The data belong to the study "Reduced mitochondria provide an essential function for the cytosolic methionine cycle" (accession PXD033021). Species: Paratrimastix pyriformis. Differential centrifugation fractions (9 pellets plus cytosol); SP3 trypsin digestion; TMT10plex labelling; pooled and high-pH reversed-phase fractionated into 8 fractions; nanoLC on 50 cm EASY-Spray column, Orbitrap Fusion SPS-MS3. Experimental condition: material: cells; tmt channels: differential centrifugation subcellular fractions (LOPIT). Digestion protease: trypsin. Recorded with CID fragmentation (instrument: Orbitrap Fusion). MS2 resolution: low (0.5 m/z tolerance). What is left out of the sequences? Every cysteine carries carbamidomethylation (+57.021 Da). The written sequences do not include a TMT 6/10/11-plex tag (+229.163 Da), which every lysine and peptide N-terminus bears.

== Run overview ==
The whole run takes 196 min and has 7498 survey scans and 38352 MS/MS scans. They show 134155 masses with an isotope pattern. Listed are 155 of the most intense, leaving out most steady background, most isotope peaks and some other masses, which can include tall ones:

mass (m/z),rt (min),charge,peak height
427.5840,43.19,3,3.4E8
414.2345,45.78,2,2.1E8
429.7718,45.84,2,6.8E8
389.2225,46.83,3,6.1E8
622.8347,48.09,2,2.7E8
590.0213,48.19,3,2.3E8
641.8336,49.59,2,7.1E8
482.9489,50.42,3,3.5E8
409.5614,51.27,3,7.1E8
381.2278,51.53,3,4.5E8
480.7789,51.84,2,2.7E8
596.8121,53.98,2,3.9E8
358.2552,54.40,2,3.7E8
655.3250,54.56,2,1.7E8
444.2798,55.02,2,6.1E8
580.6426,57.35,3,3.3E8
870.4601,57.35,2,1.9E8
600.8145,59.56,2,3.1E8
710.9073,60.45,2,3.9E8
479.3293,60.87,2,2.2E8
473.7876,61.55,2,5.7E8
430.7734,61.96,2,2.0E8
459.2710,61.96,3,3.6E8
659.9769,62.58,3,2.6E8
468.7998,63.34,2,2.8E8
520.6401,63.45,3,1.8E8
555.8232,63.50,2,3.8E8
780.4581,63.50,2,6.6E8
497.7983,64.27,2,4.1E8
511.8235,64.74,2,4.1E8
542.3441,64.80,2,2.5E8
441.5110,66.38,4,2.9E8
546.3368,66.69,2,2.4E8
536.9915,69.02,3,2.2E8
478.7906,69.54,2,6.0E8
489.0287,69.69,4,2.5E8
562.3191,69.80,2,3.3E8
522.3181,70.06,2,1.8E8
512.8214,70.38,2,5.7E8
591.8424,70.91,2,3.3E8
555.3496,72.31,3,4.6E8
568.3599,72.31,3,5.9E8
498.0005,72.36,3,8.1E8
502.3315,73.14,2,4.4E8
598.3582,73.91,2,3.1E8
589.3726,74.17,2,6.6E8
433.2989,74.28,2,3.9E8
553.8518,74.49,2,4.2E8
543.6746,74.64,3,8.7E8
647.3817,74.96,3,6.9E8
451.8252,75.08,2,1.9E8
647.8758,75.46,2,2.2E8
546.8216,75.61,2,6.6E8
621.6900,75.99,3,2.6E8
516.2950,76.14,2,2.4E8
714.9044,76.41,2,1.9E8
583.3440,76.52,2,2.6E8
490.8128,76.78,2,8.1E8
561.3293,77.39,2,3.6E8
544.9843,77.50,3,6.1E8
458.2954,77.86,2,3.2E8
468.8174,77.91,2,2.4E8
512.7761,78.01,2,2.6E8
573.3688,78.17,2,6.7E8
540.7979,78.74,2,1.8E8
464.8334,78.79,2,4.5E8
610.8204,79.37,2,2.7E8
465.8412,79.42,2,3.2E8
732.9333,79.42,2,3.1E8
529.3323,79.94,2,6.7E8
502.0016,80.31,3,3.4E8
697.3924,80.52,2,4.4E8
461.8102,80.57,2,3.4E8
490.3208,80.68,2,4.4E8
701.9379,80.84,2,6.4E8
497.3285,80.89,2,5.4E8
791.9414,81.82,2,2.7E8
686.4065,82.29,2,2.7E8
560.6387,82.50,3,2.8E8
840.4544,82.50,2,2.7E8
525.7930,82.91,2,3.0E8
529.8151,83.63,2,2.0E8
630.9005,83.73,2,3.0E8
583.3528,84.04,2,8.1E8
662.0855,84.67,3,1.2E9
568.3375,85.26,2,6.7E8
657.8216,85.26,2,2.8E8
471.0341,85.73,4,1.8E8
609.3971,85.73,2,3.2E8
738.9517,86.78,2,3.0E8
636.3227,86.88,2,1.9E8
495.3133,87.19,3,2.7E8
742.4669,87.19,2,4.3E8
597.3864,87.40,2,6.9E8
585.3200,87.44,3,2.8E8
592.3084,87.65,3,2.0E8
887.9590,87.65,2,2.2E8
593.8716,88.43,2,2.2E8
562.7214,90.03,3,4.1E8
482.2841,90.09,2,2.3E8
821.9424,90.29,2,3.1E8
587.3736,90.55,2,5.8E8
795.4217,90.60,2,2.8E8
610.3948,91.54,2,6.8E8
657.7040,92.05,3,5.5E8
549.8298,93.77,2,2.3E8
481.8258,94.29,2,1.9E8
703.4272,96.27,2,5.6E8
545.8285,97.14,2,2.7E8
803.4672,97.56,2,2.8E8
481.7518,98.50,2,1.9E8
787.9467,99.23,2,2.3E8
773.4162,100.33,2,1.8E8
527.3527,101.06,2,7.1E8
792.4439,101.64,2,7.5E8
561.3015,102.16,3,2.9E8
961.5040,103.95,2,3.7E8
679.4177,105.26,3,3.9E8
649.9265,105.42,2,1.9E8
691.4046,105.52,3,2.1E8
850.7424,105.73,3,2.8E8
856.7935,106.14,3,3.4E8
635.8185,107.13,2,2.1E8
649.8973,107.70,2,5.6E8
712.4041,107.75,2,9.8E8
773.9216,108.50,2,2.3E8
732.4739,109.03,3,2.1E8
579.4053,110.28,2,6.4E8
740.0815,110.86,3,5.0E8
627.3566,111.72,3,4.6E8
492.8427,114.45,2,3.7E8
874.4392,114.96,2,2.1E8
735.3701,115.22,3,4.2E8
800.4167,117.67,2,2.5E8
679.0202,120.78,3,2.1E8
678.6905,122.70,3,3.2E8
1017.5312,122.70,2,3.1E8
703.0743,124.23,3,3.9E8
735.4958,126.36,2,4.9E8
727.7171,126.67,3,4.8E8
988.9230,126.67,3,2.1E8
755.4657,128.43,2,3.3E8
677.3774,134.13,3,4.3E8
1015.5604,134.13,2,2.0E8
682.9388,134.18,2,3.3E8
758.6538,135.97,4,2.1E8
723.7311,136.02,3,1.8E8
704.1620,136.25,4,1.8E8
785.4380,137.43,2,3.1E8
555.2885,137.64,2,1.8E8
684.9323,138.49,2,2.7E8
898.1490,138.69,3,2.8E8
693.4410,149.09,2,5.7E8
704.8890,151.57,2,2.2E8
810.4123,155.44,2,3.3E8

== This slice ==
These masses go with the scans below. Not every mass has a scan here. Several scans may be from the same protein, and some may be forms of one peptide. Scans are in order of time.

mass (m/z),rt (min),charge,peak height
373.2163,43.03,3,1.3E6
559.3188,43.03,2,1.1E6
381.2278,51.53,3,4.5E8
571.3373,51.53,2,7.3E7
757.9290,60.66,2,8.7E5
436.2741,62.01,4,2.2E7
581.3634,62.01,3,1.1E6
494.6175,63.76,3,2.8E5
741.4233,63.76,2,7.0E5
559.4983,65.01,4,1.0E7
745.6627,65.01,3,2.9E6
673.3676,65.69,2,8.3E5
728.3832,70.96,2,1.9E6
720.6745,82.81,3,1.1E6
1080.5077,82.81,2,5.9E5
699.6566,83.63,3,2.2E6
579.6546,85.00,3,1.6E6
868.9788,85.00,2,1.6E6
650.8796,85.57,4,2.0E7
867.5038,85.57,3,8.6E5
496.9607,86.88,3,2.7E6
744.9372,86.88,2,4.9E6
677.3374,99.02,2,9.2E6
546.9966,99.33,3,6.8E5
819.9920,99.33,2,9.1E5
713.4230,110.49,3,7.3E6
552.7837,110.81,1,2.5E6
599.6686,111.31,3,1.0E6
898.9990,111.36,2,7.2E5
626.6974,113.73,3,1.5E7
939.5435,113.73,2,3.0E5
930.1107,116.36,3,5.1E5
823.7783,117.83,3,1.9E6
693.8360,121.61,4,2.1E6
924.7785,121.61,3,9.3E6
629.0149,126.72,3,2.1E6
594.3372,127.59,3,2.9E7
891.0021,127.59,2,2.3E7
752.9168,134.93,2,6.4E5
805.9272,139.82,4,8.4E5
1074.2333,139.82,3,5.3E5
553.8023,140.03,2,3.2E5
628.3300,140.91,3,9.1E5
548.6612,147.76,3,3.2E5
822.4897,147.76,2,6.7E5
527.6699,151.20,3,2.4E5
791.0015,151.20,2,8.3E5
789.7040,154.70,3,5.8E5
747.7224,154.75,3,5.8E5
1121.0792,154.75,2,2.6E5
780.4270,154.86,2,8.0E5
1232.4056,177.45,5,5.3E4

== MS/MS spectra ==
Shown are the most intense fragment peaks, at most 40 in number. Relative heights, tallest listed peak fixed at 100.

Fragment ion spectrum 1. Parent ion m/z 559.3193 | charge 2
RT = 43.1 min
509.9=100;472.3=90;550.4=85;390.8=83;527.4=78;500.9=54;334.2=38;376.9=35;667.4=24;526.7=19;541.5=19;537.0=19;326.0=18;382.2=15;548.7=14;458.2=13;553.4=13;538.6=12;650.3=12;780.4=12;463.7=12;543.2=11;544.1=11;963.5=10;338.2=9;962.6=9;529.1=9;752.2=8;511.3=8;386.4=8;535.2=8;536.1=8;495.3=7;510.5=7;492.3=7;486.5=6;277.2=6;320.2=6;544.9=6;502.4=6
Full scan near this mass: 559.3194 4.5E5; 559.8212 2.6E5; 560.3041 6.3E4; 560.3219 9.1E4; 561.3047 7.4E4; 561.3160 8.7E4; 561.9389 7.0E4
Matched peaks: 338.2: y3 +YGV, 386.4: b1 +R, 667.4: b4 +GSH, 334.2: b4++, 780.4: b5 +I, 390.8: b5++, 472.3: b6++ +Y, 500.9: b7++ +G, 320.2: y3-H2O, 650.3: b4-NH3, 502.4: a3, 550.4: p-H2O++
Candidate sequences:
1. RGSHIYGV (0.95)
Source protein: Ribosomal protein L36A (PAPYR_417, A0ABQ8UYG6)

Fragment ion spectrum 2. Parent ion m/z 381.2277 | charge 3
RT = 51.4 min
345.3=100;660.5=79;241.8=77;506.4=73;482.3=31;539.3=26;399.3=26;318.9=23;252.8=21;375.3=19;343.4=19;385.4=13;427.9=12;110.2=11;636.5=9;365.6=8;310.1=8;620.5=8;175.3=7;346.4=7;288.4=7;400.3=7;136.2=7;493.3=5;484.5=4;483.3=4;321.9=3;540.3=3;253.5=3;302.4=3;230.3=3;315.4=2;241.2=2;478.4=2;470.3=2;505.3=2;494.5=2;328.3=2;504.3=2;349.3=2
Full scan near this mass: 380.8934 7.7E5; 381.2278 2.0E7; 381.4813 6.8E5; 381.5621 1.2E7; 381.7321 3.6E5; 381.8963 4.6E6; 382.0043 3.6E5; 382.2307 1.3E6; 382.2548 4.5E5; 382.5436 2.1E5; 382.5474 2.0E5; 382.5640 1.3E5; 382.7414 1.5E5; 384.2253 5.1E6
Matched peaks: 175.3: y1 +R, 288.4: y2 +I, 345.3: y3 +G, 482.3: y4 +H, 241.8: y4++, 539.3: y5 +G, 636.5: y6 +P, 318.9: y6++, 343.4: b1 +I, 506.4: b2 +Y, 660.5: b4 +PG, 399.3: b5++ +H, 427.9: b6++ +G, 484.5: b7++ +I, 321.9: b4-H2O++, 315.4: a1, 478.4: a2, 375.3: p-H2O+++, 110.2: immonium H, 136.2: immonium Y, 483.3: y4 isotope, 540.3: y5 isotope
Candidate sequences:
1. IYPGHGIR (0.99)
Source protein: Protein ARV (PAPYR_5407, A0ABQ8UI20)

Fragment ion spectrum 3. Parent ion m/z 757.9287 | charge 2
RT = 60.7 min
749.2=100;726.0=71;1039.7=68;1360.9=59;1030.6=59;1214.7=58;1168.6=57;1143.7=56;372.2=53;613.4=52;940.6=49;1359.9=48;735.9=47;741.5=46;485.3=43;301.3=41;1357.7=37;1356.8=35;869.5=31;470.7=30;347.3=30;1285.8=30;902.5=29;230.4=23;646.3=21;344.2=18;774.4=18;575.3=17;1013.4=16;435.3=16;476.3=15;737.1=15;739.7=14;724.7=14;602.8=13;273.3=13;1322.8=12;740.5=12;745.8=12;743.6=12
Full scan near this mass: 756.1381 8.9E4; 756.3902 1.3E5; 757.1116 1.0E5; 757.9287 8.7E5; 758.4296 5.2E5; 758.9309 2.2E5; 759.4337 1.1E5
Matched peaks: 347.3: y3 +TAR, 476.3: y4 +E, 575.3: y5 +V, 646.3: y6 +A, 774.4: y7 +Q, 902.5: y8 +Q, 1030.6: y9 +Q, 1143.7: y10 +L, 1214.7: y11 +A, 301.3: b1 +A, 372.2: b2 +A, 485.3: b3 +L, 613.4: b4 +Q, 741.5: b5 +Q, 869.5: b6 +Q, 940.6: b7 +A, 1039.7: b8 +V, 1168.6: b9 +E, 1322.8: b11-H2O, 273.3: a1, 344.2: a2, 749.2: p-H2O++
Candidate sequences:
1. AALQQQAVETAR (0.99)
Source protein: Uncharacterized protein (PAPYR_2505, A0ABQ8URH6)

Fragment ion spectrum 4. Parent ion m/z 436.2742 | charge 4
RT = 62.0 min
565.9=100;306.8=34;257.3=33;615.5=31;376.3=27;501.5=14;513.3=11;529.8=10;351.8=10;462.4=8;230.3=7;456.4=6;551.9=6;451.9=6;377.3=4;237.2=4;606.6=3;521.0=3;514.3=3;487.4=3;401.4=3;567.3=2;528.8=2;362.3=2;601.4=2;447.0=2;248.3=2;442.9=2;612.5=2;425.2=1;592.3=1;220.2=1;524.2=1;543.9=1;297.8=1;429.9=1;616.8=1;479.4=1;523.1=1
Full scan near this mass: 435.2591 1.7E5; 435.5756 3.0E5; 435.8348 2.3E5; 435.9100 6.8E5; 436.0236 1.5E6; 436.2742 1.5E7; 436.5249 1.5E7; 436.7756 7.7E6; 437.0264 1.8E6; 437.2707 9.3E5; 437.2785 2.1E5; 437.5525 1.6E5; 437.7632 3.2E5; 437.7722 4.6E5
Matched peaks: 376.3: y1 +K, 513.3: y2 +H, 257.3: y2++, 306.8: y3++ +V, 521.0: y7++, 351.8: b2++ +KD, 401.4: b3++ +V, 451.9: b4++ +T, 501.5: b5++ +V, 565.9: b6++ +E, 615.5: b7++ +V, 462.4: y6-H2O++, 377.3: y1 isotope, 514.3: y2 isotope
Candidate sequences:
1. KDVTVEVHK (0.99)
Source protein: Protein ARV (PAPYR_5407, A0ABQ8UI20)

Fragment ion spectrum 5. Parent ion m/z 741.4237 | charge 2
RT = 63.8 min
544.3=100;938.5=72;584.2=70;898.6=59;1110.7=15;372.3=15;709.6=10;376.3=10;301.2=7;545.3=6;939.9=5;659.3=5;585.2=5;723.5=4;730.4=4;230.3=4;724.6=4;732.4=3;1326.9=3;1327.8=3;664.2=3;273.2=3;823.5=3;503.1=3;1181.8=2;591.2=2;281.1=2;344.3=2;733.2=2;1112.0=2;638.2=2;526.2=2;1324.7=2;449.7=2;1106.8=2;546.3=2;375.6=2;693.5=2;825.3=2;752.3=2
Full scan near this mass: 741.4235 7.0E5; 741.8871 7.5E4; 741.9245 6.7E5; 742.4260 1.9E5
Matched peaks: 376.3: y1 +K, 544.3: y3 +PA, 659.3: y4 +D, 730.4: y5 +A, 898.6: y7 +PA, 1110.7: y9 +PD, 1181.8: y10 +A, 591.2: y10++, 301.2: b1 +A, 372.3: b2 +A, 584.2: b4 +PD, 823.5: b7 +PAA, 938.5: b8 +D, 273.2: a1, 344.3: a2, 732.4: p-H2O++, 545.3: y3 isotope, 585.2: b4 isotope
Candidate sequences:
1. AAPDPAADPAK (0.99)
Source protein: DExH-box ATP-dependent RNA helicase DExH11 (PAPYR_3810, A0ABQ8UNQ2)

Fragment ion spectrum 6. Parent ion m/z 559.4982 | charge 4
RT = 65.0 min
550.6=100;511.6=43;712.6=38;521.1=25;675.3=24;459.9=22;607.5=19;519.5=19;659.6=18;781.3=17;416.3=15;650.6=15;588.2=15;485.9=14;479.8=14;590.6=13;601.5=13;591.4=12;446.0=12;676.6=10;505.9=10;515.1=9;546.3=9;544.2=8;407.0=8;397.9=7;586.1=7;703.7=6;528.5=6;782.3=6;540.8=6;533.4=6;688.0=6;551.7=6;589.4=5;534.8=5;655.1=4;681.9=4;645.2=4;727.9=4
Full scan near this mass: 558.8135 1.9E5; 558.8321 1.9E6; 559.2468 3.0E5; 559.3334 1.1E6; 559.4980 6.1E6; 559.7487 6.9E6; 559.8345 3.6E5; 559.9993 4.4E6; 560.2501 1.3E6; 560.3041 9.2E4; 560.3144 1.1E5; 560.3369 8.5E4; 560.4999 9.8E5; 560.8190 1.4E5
Matched peaks: 416.3: y3 +LQR, 588.2: y5 +GD, 675.3: y6 +S, 659.6: y11++, 727.9: y12++ +H, 485.9: y12+++, 781.3: b4, 459.9: b5++ +H, 712.6: b9++, 589.4: y5 isotope, 782.3: b4 isotope
Candidate sequences:
1. ECFDHFDQDHSGDLQR (0.99)
Source protein: Alpha-actinin A (PAPYR_10900, A0ABQ8U4V7)

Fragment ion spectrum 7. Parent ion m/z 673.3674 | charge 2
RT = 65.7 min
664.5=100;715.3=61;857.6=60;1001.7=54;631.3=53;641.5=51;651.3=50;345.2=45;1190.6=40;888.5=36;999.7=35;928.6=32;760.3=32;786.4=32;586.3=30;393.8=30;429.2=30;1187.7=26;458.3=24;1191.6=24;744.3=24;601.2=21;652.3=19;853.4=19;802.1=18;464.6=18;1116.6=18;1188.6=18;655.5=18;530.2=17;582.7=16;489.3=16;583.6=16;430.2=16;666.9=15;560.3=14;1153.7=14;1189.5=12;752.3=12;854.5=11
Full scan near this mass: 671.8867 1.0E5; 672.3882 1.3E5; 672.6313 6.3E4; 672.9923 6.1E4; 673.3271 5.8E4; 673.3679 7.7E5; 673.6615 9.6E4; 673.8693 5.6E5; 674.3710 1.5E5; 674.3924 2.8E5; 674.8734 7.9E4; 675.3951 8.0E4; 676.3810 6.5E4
Matched peaks: 489.3: y5, 560.3: y6 +A, 631.3: y7 +A, 760.3: y8 +E, 888.5: y9 +Q, 1001.7: y10 +L, 345.2: b1 +D, 458.3: b2 +L, 586.3: b3 +Q, 715.3: b4 +E, 786.4: b5 +A, 857.6: b6 +A, 928.6: b7 +A, 999.7: b8 +A, 1153.7: b10-H2O, 664.5: p-H2O++
Candidate sequences:
1. DLQEAAAATAR (0.99)
Source protein: Uncharacterized protein (PAPYR_2505, A0ABQ8URH6)

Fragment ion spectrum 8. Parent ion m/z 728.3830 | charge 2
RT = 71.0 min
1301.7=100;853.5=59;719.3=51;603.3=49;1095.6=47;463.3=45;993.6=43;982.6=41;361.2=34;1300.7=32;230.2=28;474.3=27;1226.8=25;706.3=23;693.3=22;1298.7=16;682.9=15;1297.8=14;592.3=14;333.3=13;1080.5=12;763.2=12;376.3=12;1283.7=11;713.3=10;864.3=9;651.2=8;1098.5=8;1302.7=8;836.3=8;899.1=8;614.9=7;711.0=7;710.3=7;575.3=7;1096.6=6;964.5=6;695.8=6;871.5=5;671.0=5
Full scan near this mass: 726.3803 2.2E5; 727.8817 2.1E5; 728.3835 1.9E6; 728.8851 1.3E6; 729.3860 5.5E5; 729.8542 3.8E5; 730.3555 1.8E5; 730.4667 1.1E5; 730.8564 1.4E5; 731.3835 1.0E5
Matched peaks: 376.3: y1 +K, 463.3: y2 +S, 592.3: y3 +E, 693.3: y4 +T, 853.5: y5 +C, 982.6: y6 +E, 1095.6: y7 +L, 361.2: b1 +M, 474.3: b2 +L, 603.3: b3 +E, 763.2: b4 +C, 864.3: b5 +T, 993.6: b6 +E, 1080.5: b7 +S, 836.3: y5-NH3, 964.5: y6-H2O, 333.3: a1, 719.3: p-H2O++, 1096.6: y7 isotope
Candidate sequences:
1. MLECTESK (0.99)
Source protein: Ribosomal protein L36A (PAPYR_417, A0ABQ8UYG6)

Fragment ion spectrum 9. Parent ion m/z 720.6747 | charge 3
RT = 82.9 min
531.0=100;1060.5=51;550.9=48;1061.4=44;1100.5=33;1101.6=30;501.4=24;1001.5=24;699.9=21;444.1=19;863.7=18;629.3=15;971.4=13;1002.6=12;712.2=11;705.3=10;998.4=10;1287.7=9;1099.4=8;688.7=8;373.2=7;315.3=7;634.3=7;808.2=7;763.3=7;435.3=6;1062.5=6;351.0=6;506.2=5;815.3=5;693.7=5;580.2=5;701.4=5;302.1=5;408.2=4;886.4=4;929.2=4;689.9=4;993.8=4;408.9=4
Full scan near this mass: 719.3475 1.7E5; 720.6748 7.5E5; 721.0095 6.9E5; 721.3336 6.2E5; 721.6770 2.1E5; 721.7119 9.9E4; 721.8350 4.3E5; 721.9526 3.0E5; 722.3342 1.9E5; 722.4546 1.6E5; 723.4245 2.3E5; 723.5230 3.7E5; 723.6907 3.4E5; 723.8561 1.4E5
Matched peaks: 435.3: y3 +MER, 506.2: y4 +A, 634.3: y5 +Q, 763.3: y6 +E, 1060.5: y9 +PEA, 531.0: y9++, 580.2: y10++ +V, 629.3: b5, 815.3: b7 +AD, 886.4: b8 +A, 1001.5: b9 +D, 1100.5: b10 +V, 550.9: b10++, 863.7: b16++, 501.4: b9++ or b3, 1002.6: b9 isotope, 1061.4: y9 isotope
Candidate sequences:
1. EAAGAADADVPEAEQAMER (0.99)
Source protein: DExH-box ATP-dependent RNA helicase DExH11 (PAPYR_3810, A0ABQ8UNQ2)

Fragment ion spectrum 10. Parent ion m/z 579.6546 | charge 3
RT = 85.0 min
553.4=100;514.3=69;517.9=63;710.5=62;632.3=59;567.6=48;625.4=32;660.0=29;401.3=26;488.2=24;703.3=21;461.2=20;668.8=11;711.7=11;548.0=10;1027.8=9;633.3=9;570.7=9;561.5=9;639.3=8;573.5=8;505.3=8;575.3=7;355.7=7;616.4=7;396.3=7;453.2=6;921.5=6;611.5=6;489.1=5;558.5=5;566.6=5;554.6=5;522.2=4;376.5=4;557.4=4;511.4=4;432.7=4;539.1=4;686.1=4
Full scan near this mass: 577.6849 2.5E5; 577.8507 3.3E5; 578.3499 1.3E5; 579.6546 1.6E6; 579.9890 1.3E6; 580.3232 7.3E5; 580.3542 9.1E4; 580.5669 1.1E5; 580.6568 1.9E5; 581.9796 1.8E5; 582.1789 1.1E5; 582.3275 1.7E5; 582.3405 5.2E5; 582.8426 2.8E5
Matched peaks: 401.3: y3 +PER, 488.2: y4 +S, 575.3: y5 +S, 632.3: y6 +G, 703.3: y7 +A, 514.3: y11++, 511.4: b3 +LPA, 639.3: b5 +AG, 710.5: b6 +A, 432.7: b8++ +PG, 921.5: b9 +G, 461.2: b9++, 517.9: b10++ +L, 553.4: b11++ +A, 625.4: b13++ +GS, 668.8: b14++ +S, 557.4: y5-H2O, 505.3: y11-H2O++, 616.4: b13-H2O++, 660.0: b14-H2O++, 489.1: y4 isotope, 633.3: y6 isotope
Candidate sequences:
1. LPAAGAPGGLAGSSPER (0.99)
Source protein: DExH-box ATP-dependent RNA helicase DExH11 (PAPYR_3810, A0ABQ8UNQ2)

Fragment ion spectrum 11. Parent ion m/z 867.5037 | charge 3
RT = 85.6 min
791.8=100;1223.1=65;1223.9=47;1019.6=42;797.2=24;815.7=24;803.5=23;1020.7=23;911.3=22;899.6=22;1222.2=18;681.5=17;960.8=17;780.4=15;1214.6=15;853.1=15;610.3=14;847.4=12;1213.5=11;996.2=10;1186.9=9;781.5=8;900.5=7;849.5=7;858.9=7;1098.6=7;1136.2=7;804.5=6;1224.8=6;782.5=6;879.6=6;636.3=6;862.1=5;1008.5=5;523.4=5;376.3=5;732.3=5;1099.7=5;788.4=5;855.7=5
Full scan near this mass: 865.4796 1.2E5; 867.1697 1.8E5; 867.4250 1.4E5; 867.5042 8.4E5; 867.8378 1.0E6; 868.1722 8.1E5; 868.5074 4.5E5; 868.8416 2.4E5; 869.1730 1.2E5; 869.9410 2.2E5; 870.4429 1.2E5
Matched peaks: 376.3: y1 +K, 523.4: y2 +F, 610.3: y3 +S, 681.5: y4 +A, 780.4: y5 +V, 879.6: y6 +V, 1008.5: y7 +E, 791.8: y10++ +SKE, 899.6: y12++ +TD, 803.5: b3 +TKD, 1019.6: b5 +TD, 732.3: b7++ +SK, 797.2: b8++ +E, 911.3: b10++ +EV, 960.8: b11++ +V, 996.2: b12++ +A, 781.5: y5 isotope, 804.5: b3 isotope, 1020.7: b5 isotope
Candidate sequences:
1. TKDTDSKEEVVASFK (0.99)
Source protein: Alpha-actinin A (PAPYR_10900, A0ABQ8U4V7)

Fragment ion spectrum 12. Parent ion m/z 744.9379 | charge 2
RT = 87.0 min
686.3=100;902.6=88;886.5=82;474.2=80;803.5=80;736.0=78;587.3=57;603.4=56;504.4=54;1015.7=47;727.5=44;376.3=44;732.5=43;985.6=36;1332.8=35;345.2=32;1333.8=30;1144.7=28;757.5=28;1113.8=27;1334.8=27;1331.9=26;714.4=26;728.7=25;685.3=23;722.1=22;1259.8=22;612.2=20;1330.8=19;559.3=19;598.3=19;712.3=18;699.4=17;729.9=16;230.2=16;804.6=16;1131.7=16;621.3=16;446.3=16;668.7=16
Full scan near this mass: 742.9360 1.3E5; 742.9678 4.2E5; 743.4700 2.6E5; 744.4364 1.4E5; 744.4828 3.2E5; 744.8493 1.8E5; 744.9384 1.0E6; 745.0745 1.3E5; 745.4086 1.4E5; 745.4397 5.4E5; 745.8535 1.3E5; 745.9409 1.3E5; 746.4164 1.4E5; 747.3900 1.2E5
Matched peaks: 376.3: y1 +K, 504.4: y2 +Q, 603.4: y3 +V, 732.5: y4 +E, 803.5: y5 +A, 902.6: y6 +V, 1015.7: y7 +I, 1144.7: y8 +E, 345.2: b1 +D, 474.2: b2 +E, 587.3: b3 +I, 686.3: b4 +V, 757.5: b5 +A, 886.5: b6 +E, 985.6: b7 +V, 1113.8: b8 +Q, 714.4: y4-H2O, 446.3: a2, 559.3: a3, 736.0: p-H2O++, 804.6: y5 isotope
Candidate sequences:
1. DEIVAEVQK (0.99)
Source protein: Alpha-actinin A (PAPYR_10900, A0ABQ8U4V7)

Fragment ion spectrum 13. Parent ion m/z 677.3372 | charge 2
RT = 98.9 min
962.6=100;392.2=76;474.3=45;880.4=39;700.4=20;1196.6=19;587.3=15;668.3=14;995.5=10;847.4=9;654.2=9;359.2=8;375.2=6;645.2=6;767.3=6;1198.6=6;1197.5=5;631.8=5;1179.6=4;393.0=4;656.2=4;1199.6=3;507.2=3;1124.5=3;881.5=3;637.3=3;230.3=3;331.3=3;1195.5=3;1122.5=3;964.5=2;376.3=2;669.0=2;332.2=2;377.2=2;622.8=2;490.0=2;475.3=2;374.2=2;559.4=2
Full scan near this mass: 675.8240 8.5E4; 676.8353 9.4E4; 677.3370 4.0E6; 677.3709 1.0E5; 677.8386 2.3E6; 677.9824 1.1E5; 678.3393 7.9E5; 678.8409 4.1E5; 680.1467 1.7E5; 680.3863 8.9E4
Matched peaks: nothing assigned
Candidate sequences: unknown

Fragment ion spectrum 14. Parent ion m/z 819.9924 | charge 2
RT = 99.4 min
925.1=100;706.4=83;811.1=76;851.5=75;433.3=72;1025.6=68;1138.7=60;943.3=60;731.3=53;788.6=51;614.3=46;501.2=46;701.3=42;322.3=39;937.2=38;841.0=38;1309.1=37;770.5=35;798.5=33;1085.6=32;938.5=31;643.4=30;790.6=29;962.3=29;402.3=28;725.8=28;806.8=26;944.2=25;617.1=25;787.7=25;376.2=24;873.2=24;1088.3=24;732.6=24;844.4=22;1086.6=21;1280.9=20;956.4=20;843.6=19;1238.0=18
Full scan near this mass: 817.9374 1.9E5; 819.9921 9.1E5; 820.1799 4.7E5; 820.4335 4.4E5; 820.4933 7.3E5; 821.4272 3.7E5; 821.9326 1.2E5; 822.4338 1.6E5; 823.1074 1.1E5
Matched peaks: 851.5: y8, 938.5: y9 +S, 1025.6: y10 +S, 1138.7: y11 +L, 1238.0: y12 +V, 402.3: b2 +TA, 501.2: b3 +V, 614.3: b4 +L, 701.3: b5 +S, 788.6: b6 +S, 770.5: b6-H2O, 811.1: p-H2O++
Candidate sequences:
1. TAVLSSPPAVAQLR (0.90)
Source protein: Uncharacterized protein (PAPYR_1633, A0ABQ8USX7)

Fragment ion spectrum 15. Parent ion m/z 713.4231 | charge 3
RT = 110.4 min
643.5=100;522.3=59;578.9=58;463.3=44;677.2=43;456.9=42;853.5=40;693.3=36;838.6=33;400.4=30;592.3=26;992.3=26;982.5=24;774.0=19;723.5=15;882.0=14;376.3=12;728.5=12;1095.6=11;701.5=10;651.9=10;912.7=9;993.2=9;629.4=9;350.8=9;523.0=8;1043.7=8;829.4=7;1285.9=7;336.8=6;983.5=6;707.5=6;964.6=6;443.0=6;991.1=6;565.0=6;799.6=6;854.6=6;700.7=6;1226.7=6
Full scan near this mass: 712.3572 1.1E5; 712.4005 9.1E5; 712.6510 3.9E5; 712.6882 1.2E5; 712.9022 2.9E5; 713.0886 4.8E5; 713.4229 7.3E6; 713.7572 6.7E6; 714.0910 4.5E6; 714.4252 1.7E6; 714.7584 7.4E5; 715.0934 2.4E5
Relative to scan 8, the neutral mass is about 682.50 Da heavier. Shared peaks include that scan's y1, y2, y3, y4, y5, y6 and y7. Shifted by that mass: scan 8's b1 to 1043.7 (b5 here), b3 to 1285.9 (b7 here).
Matched peaks: 376.3: y1 +K, 463.3: y2 +S, 592.3: y3 +E, 693.3: y4 +T, 853.5: y5 +C, 982.5: y6 +E, 1095.6: y7 +L, 1226.7: y8 +M, 350.8: b2++ +KI, 799.6: b3 +V, 400.4: b3++, 912.7: b4 +L, 456.9: b4++, 1043.7: b5 +M, 522.3: b5++, 578.9: b6++ +L, 1285.9: b7 +E, 643.5: b7++, 723.5: b8++ +C, 774.0: b9++ +T, 838.6: b10++ +E, 882.0: b11++ +S, 964.6: y6-H2O, 829.4: b10-H2O++, 707.5: p-H2O+++, 854.6: y5 isotope, 983.5: y6 isotope
Candidate sequences:
1. KIVLMLECTESK (0.99)
Source protein: Ribosomal protein L36A (PAPYR_417, A0ABQ8UYG6)

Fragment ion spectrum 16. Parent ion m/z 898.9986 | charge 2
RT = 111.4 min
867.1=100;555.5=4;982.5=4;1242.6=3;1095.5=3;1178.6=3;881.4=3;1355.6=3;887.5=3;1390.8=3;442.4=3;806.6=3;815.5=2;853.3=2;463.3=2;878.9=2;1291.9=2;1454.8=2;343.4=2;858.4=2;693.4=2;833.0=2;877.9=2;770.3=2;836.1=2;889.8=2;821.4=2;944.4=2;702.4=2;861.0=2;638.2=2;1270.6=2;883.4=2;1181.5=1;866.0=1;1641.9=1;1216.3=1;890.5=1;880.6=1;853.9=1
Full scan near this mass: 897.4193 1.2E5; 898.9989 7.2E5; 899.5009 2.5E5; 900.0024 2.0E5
Compared with scan 8, the neutral mass is about 341.23 Da heavier. Shared peaks include that scan's y2, y4, y5, y6 and y7. Moved by the same mass: that scan's b2 to 815.5 (b5 here).
Matched peaks: 463.3: y2 +SK, 693.4: y4 +TE, 853.3: y5 +C, 982.5: y6 +E, 1095.5: y7 +L, 1242.6: y8 +M(+15.99), 1355.6: y9 +L, 1454.8: y10 +V, 442.4: b2 +IV, 555.5: b3 +L, 815.5: b5 +M(+15.99)L
Candidate sequences:
1. IVLM(+15.99)LECTESK (0.99)
Source protein: Ribosomal protein L36A (PAPYR_417, A0ABQ8UYG6)

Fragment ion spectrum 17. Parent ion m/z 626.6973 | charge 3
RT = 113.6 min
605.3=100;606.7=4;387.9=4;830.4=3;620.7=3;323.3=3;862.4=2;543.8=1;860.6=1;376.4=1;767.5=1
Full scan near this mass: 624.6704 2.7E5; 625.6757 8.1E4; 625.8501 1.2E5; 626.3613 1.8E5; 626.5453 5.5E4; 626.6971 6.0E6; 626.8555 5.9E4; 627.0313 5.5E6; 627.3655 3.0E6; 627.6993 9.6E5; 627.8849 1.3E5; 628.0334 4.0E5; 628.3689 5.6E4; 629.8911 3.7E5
Matched peaks: 376.4: y1 +K, 323.3: y3++ +IR, 387.9: y4++ +E, 620.7: p-H2O+++
Candidate sequences:
1. DIIGM(+15.99)TLDEIRK (0.90)
Source protein: Protein ARV (PAPYR_5407, A0ABQ8UI20)

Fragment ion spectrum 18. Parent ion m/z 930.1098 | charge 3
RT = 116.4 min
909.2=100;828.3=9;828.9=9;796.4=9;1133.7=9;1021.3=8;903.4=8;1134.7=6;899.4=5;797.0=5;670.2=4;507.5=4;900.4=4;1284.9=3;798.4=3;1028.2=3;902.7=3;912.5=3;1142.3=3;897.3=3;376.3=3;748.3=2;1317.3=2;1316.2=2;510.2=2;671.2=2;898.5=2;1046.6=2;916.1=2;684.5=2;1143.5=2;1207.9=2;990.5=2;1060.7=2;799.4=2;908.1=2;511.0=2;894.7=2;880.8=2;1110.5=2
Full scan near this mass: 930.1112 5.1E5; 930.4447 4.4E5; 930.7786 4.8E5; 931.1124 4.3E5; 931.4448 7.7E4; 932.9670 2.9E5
Matched peaks: 376.3: y1 +K, 670.2: y3 +YM, 798.4: y4 +Q, 899.4: y5 +T, 1046.6: y6 +F, 748.3: b5, 510.2: b7++ +RD, 828.3: b12++, 796.4: y11-H2O++, 1133.7: y7 or y17-H2O++, 671.2: y3 isotope, 799.4: y4 isotope, 900.4: y5 isotope
Candidate sequences:
1. QM(+15.99)AGDRDCITFDSFTQYMK (0.99)
Source protein: Alpha-actinin A (PAPYR_10900, A0ABQ8U4V7)

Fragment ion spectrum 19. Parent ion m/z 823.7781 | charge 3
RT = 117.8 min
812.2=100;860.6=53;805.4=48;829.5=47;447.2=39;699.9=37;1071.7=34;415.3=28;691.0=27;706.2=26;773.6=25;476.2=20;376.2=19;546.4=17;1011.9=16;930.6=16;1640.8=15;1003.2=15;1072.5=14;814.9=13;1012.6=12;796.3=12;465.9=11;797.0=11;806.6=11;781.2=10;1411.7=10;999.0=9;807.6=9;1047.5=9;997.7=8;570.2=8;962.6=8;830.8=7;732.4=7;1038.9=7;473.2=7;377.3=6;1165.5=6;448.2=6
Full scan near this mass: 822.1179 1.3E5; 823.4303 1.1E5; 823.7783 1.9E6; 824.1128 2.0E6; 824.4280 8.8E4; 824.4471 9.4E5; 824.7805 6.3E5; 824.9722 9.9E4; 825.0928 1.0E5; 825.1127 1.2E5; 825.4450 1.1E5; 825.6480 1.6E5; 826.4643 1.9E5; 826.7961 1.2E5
Matched peaks: 376.2: y1 +K, 447.2: y2 +A, 546.4: y3 +V, 732.4: y4 +W, 829.5: y5 +P, 415.3: y5++, 930.6: y6 +T, 465.9: y6++, 699.9: y10++, 805.4: y12++ +PN, 997.7: y16++, 476.2: b2 +FV, 773.6: b5 +PEA, 860.6: b6 +S, 1071.7: b8 +PN, 1411.7: b11 +PNE, 706.2: b11++, 1640.8: b13 +QT, 962.6: b15++ +PW, 1011.9: b16++ +V, 691.0: y10-H2O++, 812.2: b13-H2O++, 1003.2: b16-H2O++, 1047.5: b17++ or y17++, 448.2: y2 isotope, 1072.5: b8 isotope
Candidate sequences:
1. FVPEASPNPNEQTPWVAK (0.99)
Source protein: NYN domain-containing protein (PAPYR_2716, A0ABQ8UR02)

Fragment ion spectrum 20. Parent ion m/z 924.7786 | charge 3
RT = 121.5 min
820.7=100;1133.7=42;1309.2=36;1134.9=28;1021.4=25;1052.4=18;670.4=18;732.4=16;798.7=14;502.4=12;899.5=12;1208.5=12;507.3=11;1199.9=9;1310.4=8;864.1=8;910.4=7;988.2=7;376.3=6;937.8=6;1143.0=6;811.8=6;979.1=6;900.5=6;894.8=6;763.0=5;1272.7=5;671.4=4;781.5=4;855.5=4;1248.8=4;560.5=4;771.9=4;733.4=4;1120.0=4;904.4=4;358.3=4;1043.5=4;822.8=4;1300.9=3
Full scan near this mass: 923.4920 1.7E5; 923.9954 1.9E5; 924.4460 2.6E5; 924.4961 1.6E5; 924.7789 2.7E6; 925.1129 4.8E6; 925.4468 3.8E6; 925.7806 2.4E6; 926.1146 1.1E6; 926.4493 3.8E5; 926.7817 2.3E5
Against scan 18, this peptide measures about 15.99 Da lighter. The peaks in common include scan 18's y1, y3 and y5. Shifted by that mass, divided by the ion's charge: scan 18's b5 to 732.4, b7++ to 502.4, b12++ to 820.7.
Matched peaks: 376.3: y1 +K, 507.3: y2 +M, 670.4: y3 +Y, 899.5: y5 +TQ, 1021.4: y14++, 1143.0: y17++ +AGD, 1208.5: y18++ +M, 732.4: b5, 502.4: b7++ +RD, 763.0: b11++, 820.7: b12++ +D, 864.1: b13++ +S, 988.2: b15++ +FT, 1052.4: b16++ +Q, 979.1: b15-H2O++, 1133.7: b17++ or y7, 671.4: y3 isotope, 733.4: b5 isotope, 900.5: y5 isotope
Candidate sequences:
1. QMAGDRDCITFDSFTQYMK (0.99)
Source protein: Alpha-actinin A (PAPYR_10900, A0ABQ8U4V7)

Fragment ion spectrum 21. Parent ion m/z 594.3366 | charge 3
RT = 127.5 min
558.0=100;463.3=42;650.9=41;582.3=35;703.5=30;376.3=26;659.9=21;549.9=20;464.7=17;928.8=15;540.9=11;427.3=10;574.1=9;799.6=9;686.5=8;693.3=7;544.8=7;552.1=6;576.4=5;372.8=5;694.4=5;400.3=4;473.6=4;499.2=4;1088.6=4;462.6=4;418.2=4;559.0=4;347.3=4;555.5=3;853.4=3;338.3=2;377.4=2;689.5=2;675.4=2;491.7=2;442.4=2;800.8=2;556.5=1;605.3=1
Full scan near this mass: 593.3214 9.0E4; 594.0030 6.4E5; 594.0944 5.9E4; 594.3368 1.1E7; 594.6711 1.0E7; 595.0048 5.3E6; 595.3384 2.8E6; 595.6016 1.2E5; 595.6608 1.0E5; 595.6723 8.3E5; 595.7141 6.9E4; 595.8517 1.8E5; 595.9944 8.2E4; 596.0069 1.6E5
Compared with scan 16, this peptide measures about 15.99 Da lighter. Shared peaks include that scan's b2, b3, y2, y4 and y5. Shifted by that mass: scan 16's b5 to 799.6.
Matched peaks: 376.3: y1 +K, 463.3: y2 +S, 693.3: y4 +TE, 347.3: y4++, 853.4: y5 +C, 427.3: y5++, 442.4: b2 +IV, 555.5: b3 +L, 686.5: b4 +M, 799.6: b5 +L, 400.3: b5++, 928.8: b6 +E, 464.7: b6++, 1088.6: b7 +C, 544.8: b7++, 659.9: b9++ +TE, 703.5: b10++ +S, 418.2: y5-H2O++, 650.9: b9-H2O++, 377.4: y1 isotope, 556.5: b3 isotope
Candidate sequences:
1. IVLMLECTESK (0.99)
Source protein: Ribosomal protein L36A (PAPYR_417, A0ABQ8UYG6)

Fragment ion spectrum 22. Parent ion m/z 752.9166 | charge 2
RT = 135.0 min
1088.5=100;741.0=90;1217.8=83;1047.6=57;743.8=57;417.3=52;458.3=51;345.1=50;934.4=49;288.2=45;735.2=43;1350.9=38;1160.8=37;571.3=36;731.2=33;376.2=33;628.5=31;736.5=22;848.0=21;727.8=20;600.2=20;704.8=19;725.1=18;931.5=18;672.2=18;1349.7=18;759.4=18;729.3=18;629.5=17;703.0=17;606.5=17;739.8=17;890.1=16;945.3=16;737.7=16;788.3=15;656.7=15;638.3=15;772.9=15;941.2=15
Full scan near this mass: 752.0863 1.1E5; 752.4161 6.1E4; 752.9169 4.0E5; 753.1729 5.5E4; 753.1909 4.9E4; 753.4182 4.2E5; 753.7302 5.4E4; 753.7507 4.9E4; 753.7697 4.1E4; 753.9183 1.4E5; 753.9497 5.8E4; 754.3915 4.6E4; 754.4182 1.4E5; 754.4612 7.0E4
Matched peaks: 288.2: y2 +IR, 417.3: y3 +E, 934.4: y8, 1047.6: y9 +I, 1160.8: y10 +I, 345.1: b1 +D, 458.3: b2 +I, 571.3: b3 +I, 628.5: b4 +G, 759.4: b5 +M, 1088.5: b8 +TLD, 1217.8: b9 +E, 729.3: y6-NH3, 600.2: a4, 743.8: p-H2O++
Candidate sequences:
1. DIIGMTLDEIR (0.99)
Source protein: Protein ARV (PAPYR_5407, A0ABQ8UI20)

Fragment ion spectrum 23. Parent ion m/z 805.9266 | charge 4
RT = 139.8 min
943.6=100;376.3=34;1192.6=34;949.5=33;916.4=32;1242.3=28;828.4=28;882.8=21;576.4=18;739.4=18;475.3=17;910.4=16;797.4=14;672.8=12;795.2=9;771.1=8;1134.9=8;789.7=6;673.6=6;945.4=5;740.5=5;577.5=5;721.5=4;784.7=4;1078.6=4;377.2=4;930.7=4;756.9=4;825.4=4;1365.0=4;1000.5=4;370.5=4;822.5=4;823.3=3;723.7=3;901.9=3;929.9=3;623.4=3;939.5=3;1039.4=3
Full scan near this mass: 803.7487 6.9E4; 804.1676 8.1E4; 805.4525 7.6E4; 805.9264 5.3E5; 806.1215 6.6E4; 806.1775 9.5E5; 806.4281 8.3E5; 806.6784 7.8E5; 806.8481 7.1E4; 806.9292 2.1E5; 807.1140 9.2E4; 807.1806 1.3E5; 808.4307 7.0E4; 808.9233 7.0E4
Matched peaks: 376.3: y1 +K, 475.3: y2 +V, 576.4: y3 +T, 739.4: y4 +Y, 370.5: y4++, 939.5: y14++, 1000.5: b7, 672.8: b10++ +MNV, 901.9: b14++, 721.5: y4-H2O, 771.1: b12-H2O++, 828.4: b13-H2O++ or b13-NH3++, 377.2: y1 isotope, 577.5: y3 isotope, 740.5: y4 isotope
Candidate sequences:
1. IAQELSEMNVTINEHTDLDVYTVK (0.90)
Source protein: Alpha-actinin A (PAPYR_10900, A0ABQ8U4V7)

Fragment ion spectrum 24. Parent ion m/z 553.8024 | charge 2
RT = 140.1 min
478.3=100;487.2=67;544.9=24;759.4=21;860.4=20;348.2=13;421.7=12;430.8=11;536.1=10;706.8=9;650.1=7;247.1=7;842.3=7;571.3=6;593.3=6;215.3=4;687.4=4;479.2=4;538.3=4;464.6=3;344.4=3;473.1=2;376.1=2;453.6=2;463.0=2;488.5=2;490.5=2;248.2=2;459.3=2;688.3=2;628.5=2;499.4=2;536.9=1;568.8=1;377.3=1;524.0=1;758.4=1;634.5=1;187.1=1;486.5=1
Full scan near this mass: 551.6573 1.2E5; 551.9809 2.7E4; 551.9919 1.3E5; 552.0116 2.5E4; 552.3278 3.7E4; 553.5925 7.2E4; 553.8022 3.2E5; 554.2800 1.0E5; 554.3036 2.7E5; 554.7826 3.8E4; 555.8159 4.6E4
Relative to scan 22, this peptide measures about 398.23 Da lighter. The peaks in common include that scan's b3 and b5. Moved by the same mass: that scan's y8 to 536.1 (y5 here).
Matched peaks: 247.1: y2 +LD, 348.2: y3 +T, 536.1: y5 +GM, 571.3: b3 +DII, 759.4: b5 +GM, 860.4: b6 +T, 842.3: b6-H2O, 544.9: p-H2O++
Candidate sequences:
1. DIIGMTLD (0.98)
Source protein: Protein ARV (PAPYR_5407, A0ABQ8UI20)

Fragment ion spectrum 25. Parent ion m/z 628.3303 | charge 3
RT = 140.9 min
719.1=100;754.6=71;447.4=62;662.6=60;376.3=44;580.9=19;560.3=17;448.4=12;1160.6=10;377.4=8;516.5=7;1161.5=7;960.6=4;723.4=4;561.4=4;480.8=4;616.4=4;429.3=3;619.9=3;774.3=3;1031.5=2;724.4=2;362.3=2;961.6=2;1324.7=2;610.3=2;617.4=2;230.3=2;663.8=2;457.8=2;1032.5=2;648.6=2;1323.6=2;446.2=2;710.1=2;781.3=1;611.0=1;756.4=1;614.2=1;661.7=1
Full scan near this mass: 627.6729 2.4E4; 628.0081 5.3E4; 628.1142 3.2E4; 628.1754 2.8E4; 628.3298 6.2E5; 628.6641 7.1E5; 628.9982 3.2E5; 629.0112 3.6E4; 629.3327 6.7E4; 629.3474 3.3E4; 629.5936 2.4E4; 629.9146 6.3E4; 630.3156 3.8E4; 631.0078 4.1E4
Matched peaks: 376.3: y1 +K, 447.4: y2 +A, 723.4: y4 +YL, 362.3: y4++, 774.3: b5, 960.6: b6 +W, 480.8: b6++, 1031.5: b7 +A, 516.5: b7++, 1160.6: b8 +E, 580.9: b8++, 1323.6: b9 +Y, 662.6: b9++, 719.1: b10++ +L, 754.6: b11++ +A, 429.3: y2-H2O, 560.3: y3 or a3, 377.4: y1 isotope, 448.4: y2 isotope, 724.4: y4 isotope, 961.6: b6 isotope, 1032.5: b7 isotope, 1161.5: b8 isotope
Candidate sequences:
1. WDGDAWAEYLAK (0.99)
Source protein: DExH-box ATP-dependent RNA helicase DExH11 (PAPYR_3810, A0ABQ8UNQ2)

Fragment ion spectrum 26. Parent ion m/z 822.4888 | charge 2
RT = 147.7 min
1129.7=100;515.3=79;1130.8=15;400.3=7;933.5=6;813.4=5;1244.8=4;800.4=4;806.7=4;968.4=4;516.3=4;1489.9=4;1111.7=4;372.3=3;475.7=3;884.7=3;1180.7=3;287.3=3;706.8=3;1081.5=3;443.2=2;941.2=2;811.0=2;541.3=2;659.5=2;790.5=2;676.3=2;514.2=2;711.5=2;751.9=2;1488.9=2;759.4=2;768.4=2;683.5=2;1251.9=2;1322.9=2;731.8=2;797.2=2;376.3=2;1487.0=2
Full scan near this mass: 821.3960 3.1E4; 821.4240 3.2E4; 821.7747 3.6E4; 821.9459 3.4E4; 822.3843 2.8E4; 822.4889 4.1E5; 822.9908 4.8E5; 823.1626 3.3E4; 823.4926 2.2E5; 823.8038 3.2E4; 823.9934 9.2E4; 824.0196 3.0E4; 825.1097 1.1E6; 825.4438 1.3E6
Matched peaks: 676.3: y6, 933.5: y9 +GTV, 1129.7: y11 +PV, 1244.8: y12 +D, 287.3: b1 +G, 400.3: b2 +L, 515.3: b3 +D, 711.5: b5 +PV, 768.4: b6 +G, 968.4: b8 +TV, 1081.5: b9 +I, 1180.7: b10 +V, 659.5: y6-NH3, 1111.7: y11-H2O, 372.3: a2, 683.5: a5, 813.4: p-H2O++, 516.3: b3 isotope, 1130.8: y11 isotope
Candidate sequences:
1. GLDPVGTVIVAAFR (0.99)
Source protein: DExH-box ATP-dependent RNA helicase DExH11 (PAPYR_3810, A0ABQ8UNQ2)

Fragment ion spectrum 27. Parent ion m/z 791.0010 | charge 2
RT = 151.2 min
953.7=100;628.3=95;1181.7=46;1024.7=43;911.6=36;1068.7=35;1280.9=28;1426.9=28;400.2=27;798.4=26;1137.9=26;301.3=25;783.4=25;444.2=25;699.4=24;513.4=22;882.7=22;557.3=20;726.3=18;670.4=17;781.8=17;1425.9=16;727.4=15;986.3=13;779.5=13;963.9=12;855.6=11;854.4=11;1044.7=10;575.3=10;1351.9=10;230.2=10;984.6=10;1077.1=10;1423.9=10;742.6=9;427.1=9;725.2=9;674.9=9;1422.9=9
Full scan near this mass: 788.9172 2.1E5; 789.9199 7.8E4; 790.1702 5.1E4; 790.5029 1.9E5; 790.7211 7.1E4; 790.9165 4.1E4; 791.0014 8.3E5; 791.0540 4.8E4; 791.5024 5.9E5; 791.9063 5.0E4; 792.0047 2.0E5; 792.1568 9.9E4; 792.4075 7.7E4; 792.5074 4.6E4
Matched peaks: 444.2: y4, 557.3: y5 +L, 670.4: y6 +L, 783.4: y7 +L, 882.7: y8 +V, 953.7: y9 +A, 1068.7: y10 +D, 1181.7: y11 +L, 1280.9: y12 +V, 301.3: b1 +A, 400.2: b2 +V, 513.4: b3 +L, 628.3: b4 +D, 699.4: b5 +A, 798.4: b6 +V, 911.6: b7 +L, 1024.7: b8 +L, 1137.9: b9 +L, 427.1: y4-NH3
Candidate sequences:
1. AVLDAVLLLPATR (0.99)
Source protein: DExH-box ATP-dependent RNA helicase DExH11 (PAPYR_3810, A0ABQ8UNQ2)

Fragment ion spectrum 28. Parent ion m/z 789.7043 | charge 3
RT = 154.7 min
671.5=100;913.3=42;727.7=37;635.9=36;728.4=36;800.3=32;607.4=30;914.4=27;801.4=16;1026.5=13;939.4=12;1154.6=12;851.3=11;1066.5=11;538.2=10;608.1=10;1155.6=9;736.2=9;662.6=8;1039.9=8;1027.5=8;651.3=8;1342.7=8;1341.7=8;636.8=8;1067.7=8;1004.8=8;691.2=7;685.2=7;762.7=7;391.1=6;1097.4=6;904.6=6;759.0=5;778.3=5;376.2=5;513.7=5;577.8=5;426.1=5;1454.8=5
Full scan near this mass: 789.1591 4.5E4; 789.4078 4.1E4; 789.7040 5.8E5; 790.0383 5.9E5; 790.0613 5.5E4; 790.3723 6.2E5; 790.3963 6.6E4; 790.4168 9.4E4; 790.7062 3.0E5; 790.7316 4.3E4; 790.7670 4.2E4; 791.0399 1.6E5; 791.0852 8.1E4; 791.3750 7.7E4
Matched peaks: 391.1: y3 +TDR, 538.2: y4 +F, 685.2: y5 +M(+15.99), 800.3: y6 +D, 913.3: y7 +L, 1026.5: y8 +I, 513.7: y8++, 1097.4: y9 +A, 1154.6: y10 +G, 577.8: y10++, 651.3: y11++ +F, 759.0: y13++ +SQ, 691.2: b4, 851.3: b5 +C, 1066.5: b7 +SQ, 607.4: b8++ +F, 635.9: b9++ +G, 1341.7: b10 +A, 671.5: b10++, 1454.8: b11 +I, 727.7: b11++, 1039.9: b16++, 662.6: b10-H2O++, 801.4: y6 isotope, 914.4: y7 isotope, 1027.5: y8 isotope, 1155.6: y10 isotope, 1342.7: b10 isotope
Candidate sequences:
1. AFDQCSQFGAILDM(+15.99)FTDR (0.99)
Source protein: CDP-diacylglycerol--inositol 3-phosphatidyltransferase (PAPYR_1205, A0ABQ8USD7)

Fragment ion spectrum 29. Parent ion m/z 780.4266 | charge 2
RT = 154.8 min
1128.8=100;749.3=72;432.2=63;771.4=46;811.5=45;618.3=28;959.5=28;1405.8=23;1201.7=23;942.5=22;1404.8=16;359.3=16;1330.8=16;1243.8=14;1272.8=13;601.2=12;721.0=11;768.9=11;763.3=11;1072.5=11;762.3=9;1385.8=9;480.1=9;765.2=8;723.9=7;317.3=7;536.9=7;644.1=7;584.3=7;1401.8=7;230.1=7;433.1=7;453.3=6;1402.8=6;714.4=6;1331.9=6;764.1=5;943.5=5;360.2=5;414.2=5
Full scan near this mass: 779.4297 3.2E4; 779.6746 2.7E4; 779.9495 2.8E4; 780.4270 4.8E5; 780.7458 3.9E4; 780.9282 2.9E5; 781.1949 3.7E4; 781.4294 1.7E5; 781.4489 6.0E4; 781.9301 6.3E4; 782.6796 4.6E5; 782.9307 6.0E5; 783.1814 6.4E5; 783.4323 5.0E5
Matched peaks: 359.3: y3 +ALR, 601.2: y5 +LE, 714.4: y6 +L, 811.5: y7 +P, 942.5: y8 +M, 1128.8: y9 +W, 1243.8: y10 +D, 317.3: b1 +S, 432.2: b2 +D, 618.3: b3 +W, 749.3: b4 +M, 959.5: b6 +PL, 1072.5: b7 +L, 1201.7: b8 +E, 1272.8: b9 +A, 1385.8: b10 +L, 584.3: y5-NH3, 414.2: b2-H2O, 771.4: p-H2O++, 360.2: y3 isotope, 433.1: b2 isotope, 943.5: y8 isotope
Candidate sequences:
1. SDWMPLLEALR (0.99)
Source protein: DExH-box ATP-dependent RNA helicase DExH11 (PAPYR_3810, A0ABQ8UNQ2)

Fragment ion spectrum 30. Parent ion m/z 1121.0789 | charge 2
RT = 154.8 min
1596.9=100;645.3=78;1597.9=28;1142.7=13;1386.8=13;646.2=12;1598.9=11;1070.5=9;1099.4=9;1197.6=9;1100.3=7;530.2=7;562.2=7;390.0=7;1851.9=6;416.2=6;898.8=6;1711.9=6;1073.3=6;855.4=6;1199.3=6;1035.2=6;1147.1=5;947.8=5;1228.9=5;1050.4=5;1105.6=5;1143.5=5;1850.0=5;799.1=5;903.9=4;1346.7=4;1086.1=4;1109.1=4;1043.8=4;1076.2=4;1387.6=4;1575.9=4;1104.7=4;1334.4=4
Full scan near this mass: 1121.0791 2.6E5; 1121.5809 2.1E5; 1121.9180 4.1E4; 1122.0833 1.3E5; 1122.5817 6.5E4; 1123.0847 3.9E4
Matched peaks: 390.0: y3 +QSR, 562.2: y5 +GD, 1142.7: y10, 1386.8: y12 +PF, 1596.9: y14 +PL, 799.1: y14++, 1711.9: y15 +D, 416.2: b1 +W, 530.2: b2 +N, 645.3: b3 +D, 855.4: b5 +PL, 1099.4: b7 +PF, 1851.9: b14, 646.2: b3 isotope, 1100.3: b7 isotope, 1143.5: y10 isotope, 1387.6: y12 isotope, 1597.9: y14 isotope
Candidate sequences:
1. WNDPLPFPQLLEGDQSR (0.90)
Source protein: DExH-box ATP-dependent RNA helicase DExH11 (PAPYR_3810, A0ABQ8UNQ2)

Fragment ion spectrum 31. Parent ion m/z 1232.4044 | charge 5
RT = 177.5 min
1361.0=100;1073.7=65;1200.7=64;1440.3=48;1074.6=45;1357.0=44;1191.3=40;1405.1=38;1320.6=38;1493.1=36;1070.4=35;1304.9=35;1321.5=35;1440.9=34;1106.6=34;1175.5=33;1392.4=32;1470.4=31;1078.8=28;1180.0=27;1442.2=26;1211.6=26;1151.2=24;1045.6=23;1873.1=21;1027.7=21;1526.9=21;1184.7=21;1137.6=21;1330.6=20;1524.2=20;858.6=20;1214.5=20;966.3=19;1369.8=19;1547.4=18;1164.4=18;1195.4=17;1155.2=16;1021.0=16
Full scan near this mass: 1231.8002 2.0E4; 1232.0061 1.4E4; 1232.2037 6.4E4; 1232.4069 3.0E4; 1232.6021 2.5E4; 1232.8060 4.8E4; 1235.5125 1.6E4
Matched peaks: nothing assigned
Candidate sequences: no peptide assigned

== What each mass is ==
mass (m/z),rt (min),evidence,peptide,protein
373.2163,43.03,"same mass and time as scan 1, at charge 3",RGSHIYGV,Ribosomal protein L36A (A0ABQ8UYG6)
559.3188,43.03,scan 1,RGSHIYGV,Ribosomal protein L36A (A0ABQ8UYG6)
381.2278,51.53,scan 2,IYPGHGIR,Protein ARV (A0ABQ8UI20)
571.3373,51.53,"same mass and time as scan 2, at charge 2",IYPGHGIR,Protein ARV (A0ABQ8UI20)
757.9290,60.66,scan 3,AALQQQAVETAR,Uncharacterized protein (A0ABQ8URH6)
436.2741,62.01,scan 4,KDVTVEVHK,Protein ARV (A0ABQ8UI20)
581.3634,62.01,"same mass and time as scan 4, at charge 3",KDVTVEVHK,Protein ARV (A0ABQ8UI20)
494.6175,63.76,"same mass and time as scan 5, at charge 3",AAPDPAADPAK,DExH-box ATP-dependent RNA helicase DExH11 (A0ABQ8UNQ2)
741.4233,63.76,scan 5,AAPDPAADPAK,DExH-box ATP-dependent RNA helicase DExH11 (A0ABQ8UNQ2)
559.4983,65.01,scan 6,ECFDHFDQDHSGDLQR,Alpha-actinin A (A0ABQ8U4V7)
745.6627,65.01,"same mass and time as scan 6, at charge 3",ECFDHFDQDHSGDLQR,Alpha-actinin A (A0ABQ8U4V7)
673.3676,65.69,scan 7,DLQEAAAATAR,Uncharacterized protein (A0ABQ8URH6)
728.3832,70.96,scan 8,MLECTESK,Ribosomal protein L36A (A0ABQ8UYG6)
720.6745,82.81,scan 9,EAAGAADADVPEAEQAMER,DExH-box ATP-dependent RNA helicase DExH11 (A0ABQ8UNQ2)
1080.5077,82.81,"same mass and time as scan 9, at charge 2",EAAGAADADVPEAEQAMER,DExH-box ATP-dependent RNA helicase DExH11 (A0ABQ8UNQ2)
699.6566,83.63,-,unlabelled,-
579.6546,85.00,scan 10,LPAAGAPGGLAGSSPER,DExH-box ATP-dependent RNA helicase DExH11 (A0ABQ8UNQ2)
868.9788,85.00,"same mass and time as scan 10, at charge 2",LPAAGAPGGLAGSSPER,DExH-box ATP-dependent RNA helicase DExH11 (A0ABQ8UNQ2)
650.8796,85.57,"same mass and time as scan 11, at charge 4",TKDTDSKEEVVASFK,Alpha-actinin A (A0ABQ8U4V7)
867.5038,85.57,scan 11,TKDTDSKEEVVASFK,Alpha-actinin A (A0ABQ8U4V7)
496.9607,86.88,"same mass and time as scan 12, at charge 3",DEIVAEVQK,Alpha-actinin A (A0ABQ8U4V7)
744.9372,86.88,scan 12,DEIVAEVQK,Alpha-actinin A (A0ABQ8U4V7)
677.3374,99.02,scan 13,unlabelled,-
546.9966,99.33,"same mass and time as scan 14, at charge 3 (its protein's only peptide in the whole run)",TAVLSSPPAVAQLR,Uncharacterized protein (A0ABQ8USX7) (rests on one peptide)
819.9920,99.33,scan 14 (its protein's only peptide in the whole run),TAVLSSPPAVAQLR,Uncharacterized protein (A0ABQ8USX7) (rests on one peptide)
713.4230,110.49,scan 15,KIVLMLECTESK,Ribosomal protein L36A (A0ABQ8UYG6)
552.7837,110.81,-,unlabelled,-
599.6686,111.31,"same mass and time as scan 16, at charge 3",IVLM(+15.99)LECTESK,Ribosomal protein L36A (A0ABQ8UYG6)
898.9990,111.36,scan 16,IVLM(+15.99)LECTESK,Ribosomal protein L36A (A0ABQ8UYG6)
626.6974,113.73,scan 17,DIIGM(+15.99)TLDEIRK,Protein ARV (A0ABQ8UI20)
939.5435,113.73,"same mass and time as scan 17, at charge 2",DIIGM(+15.99)TLDEIRK,Protein ARV (A0ABQ8UI20)
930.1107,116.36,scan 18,QM(+15.99)AGDRDCITFDSFTQYMK,Alpha-actinin A (A0ABQ8U4V7)
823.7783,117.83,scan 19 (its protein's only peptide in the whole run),FVPEASPNPNEQTPWVAK,NYN domain-containing protein (A0ABQ8UR02) (rests on one peptide)
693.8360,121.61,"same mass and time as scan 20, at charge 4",QMAGDRDCITFDSFTQYMK,Alpha-actinin A (A0ABQ8U4V7)
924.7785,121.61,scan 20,QMAGDRDCITFDSFTQYMK,Alpha-actinin A (A0ABQ8U4V7)
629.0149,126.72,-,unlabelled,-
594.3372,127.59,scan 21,IVLMLECTESK,Ribosomal protein L36A (A0ABQ8UYG6)
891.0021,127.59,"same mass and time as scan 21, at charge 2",IVLMLECTESK,Ribosomal protein L36A (A0ABQ8UYG6)
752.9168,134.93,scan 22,DIIGMTLDEIR,Protein ARV (A0ABQ8UI20)
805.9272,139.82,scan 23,IAQELSEMNVTINEHTDLDVYTVK,Alpha-actinin A (A0ABQ8U4V7)
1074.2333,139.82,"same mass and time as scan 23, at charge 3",IAQELSEMNVTINEHTDLDVYTVK,Alpha-actinin A (A0ABQ8U4V7)
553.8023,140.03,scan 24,DIIGMTLD,Protein ARV (A0ABQ8UI20)
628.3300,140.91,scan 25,WDGDAWAEYLAK,DExH-box ATP-dependent RNA helicase DExH11 (A0ABQ8UNQ2)
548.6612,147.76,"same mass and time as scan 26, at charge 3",GLDPVGTVIVAAFR,DExH-box ATP-dependent RNA helicase DExH11 (A0ABQ8UNQ2)
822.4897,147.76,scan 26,GLDPVGTVIVAAFR,DExH-box ATP-dependent RNA helicase DExH11 (A0ABQ8UNQ2)
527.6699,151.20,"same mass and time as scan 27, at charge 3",AVLDAVLLLPATR,DExH-box ATP-dependent RNA helicase DExH11 (A0ABQ8UNQ2)
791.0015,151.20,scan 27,AVLDAVLLLPATR,DExH-box ATP-dependent RNA helicase DExH11 (A0ABQ8UNQ2)
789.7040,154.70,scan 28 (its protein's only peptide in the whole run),AFDQCSQFGAILDM(+15.99)FTDR,CDP-diacylglycerol--inositol 3-phosphatidyltransferase (A0ABQ8USD7) (rests on one peptide)
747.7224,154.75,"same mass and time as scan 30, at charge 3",WNDPLPFPQLLEGDQSR,DExH-box ATP-dependent RNA helicase DExH11 (A0ABQ8UNQ2)
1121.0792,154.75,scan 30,WNDPLPFPQLLEGDQSR,DExH-box ATP-dependent RNA helicase DExH11 (A0ABQ8UNQ2)
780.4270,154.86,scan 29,SDWMPLLEALR,DExH-box ATP-dependent RNA helicase DExH11 (A0ABQ8UNQ2)
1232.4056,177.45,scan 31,unlabelled,-

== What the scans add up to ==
- Scans 1, 8, 15, 16 and 21: 4 peptides of Ribosomal protein L36A (PAPYR_417, A0ABQ8UYG6). These scans cover residues 186-197 and 220-227 of its 227 residues.
- Scans 2, 4, 17, 22 and 24: 5 peptides of Protein ARV (PAPYR_5407, A0ABQ8UI20). These scans cover residues 379-386, 427-435 and 447-458 of its 508 residues.
- Scans 3 and 7: 2 peptides of Uncharacterized protein (PAPYR_2505, A0ABQ8URH6). These scans cover residues 330-340 and 362-373 of its 550 residues.
- Scans 5, 9, 10, 25, 26, 27, 29 and 30: 8 peptides of DExH-box ATP-dependent RNA helicase DExH11 (PAPYR_3810, A0ABQ8UNQ2). These scans cover residues 6-22, 354-365, 453-469, 706-716, 855-868, 943-961, 1095-1105 and 1145-1157 of its 1512 residues.
- Scans 6, 11, 12, 18, 20 and 23: 5 peptides of Alpha-actinin A (PAPYR_10900, A0ABQ8U4V7). These scans cover residues 1358-1390, 1429-1444, 1469-1487 and 1490-1504 of its 1554 residues.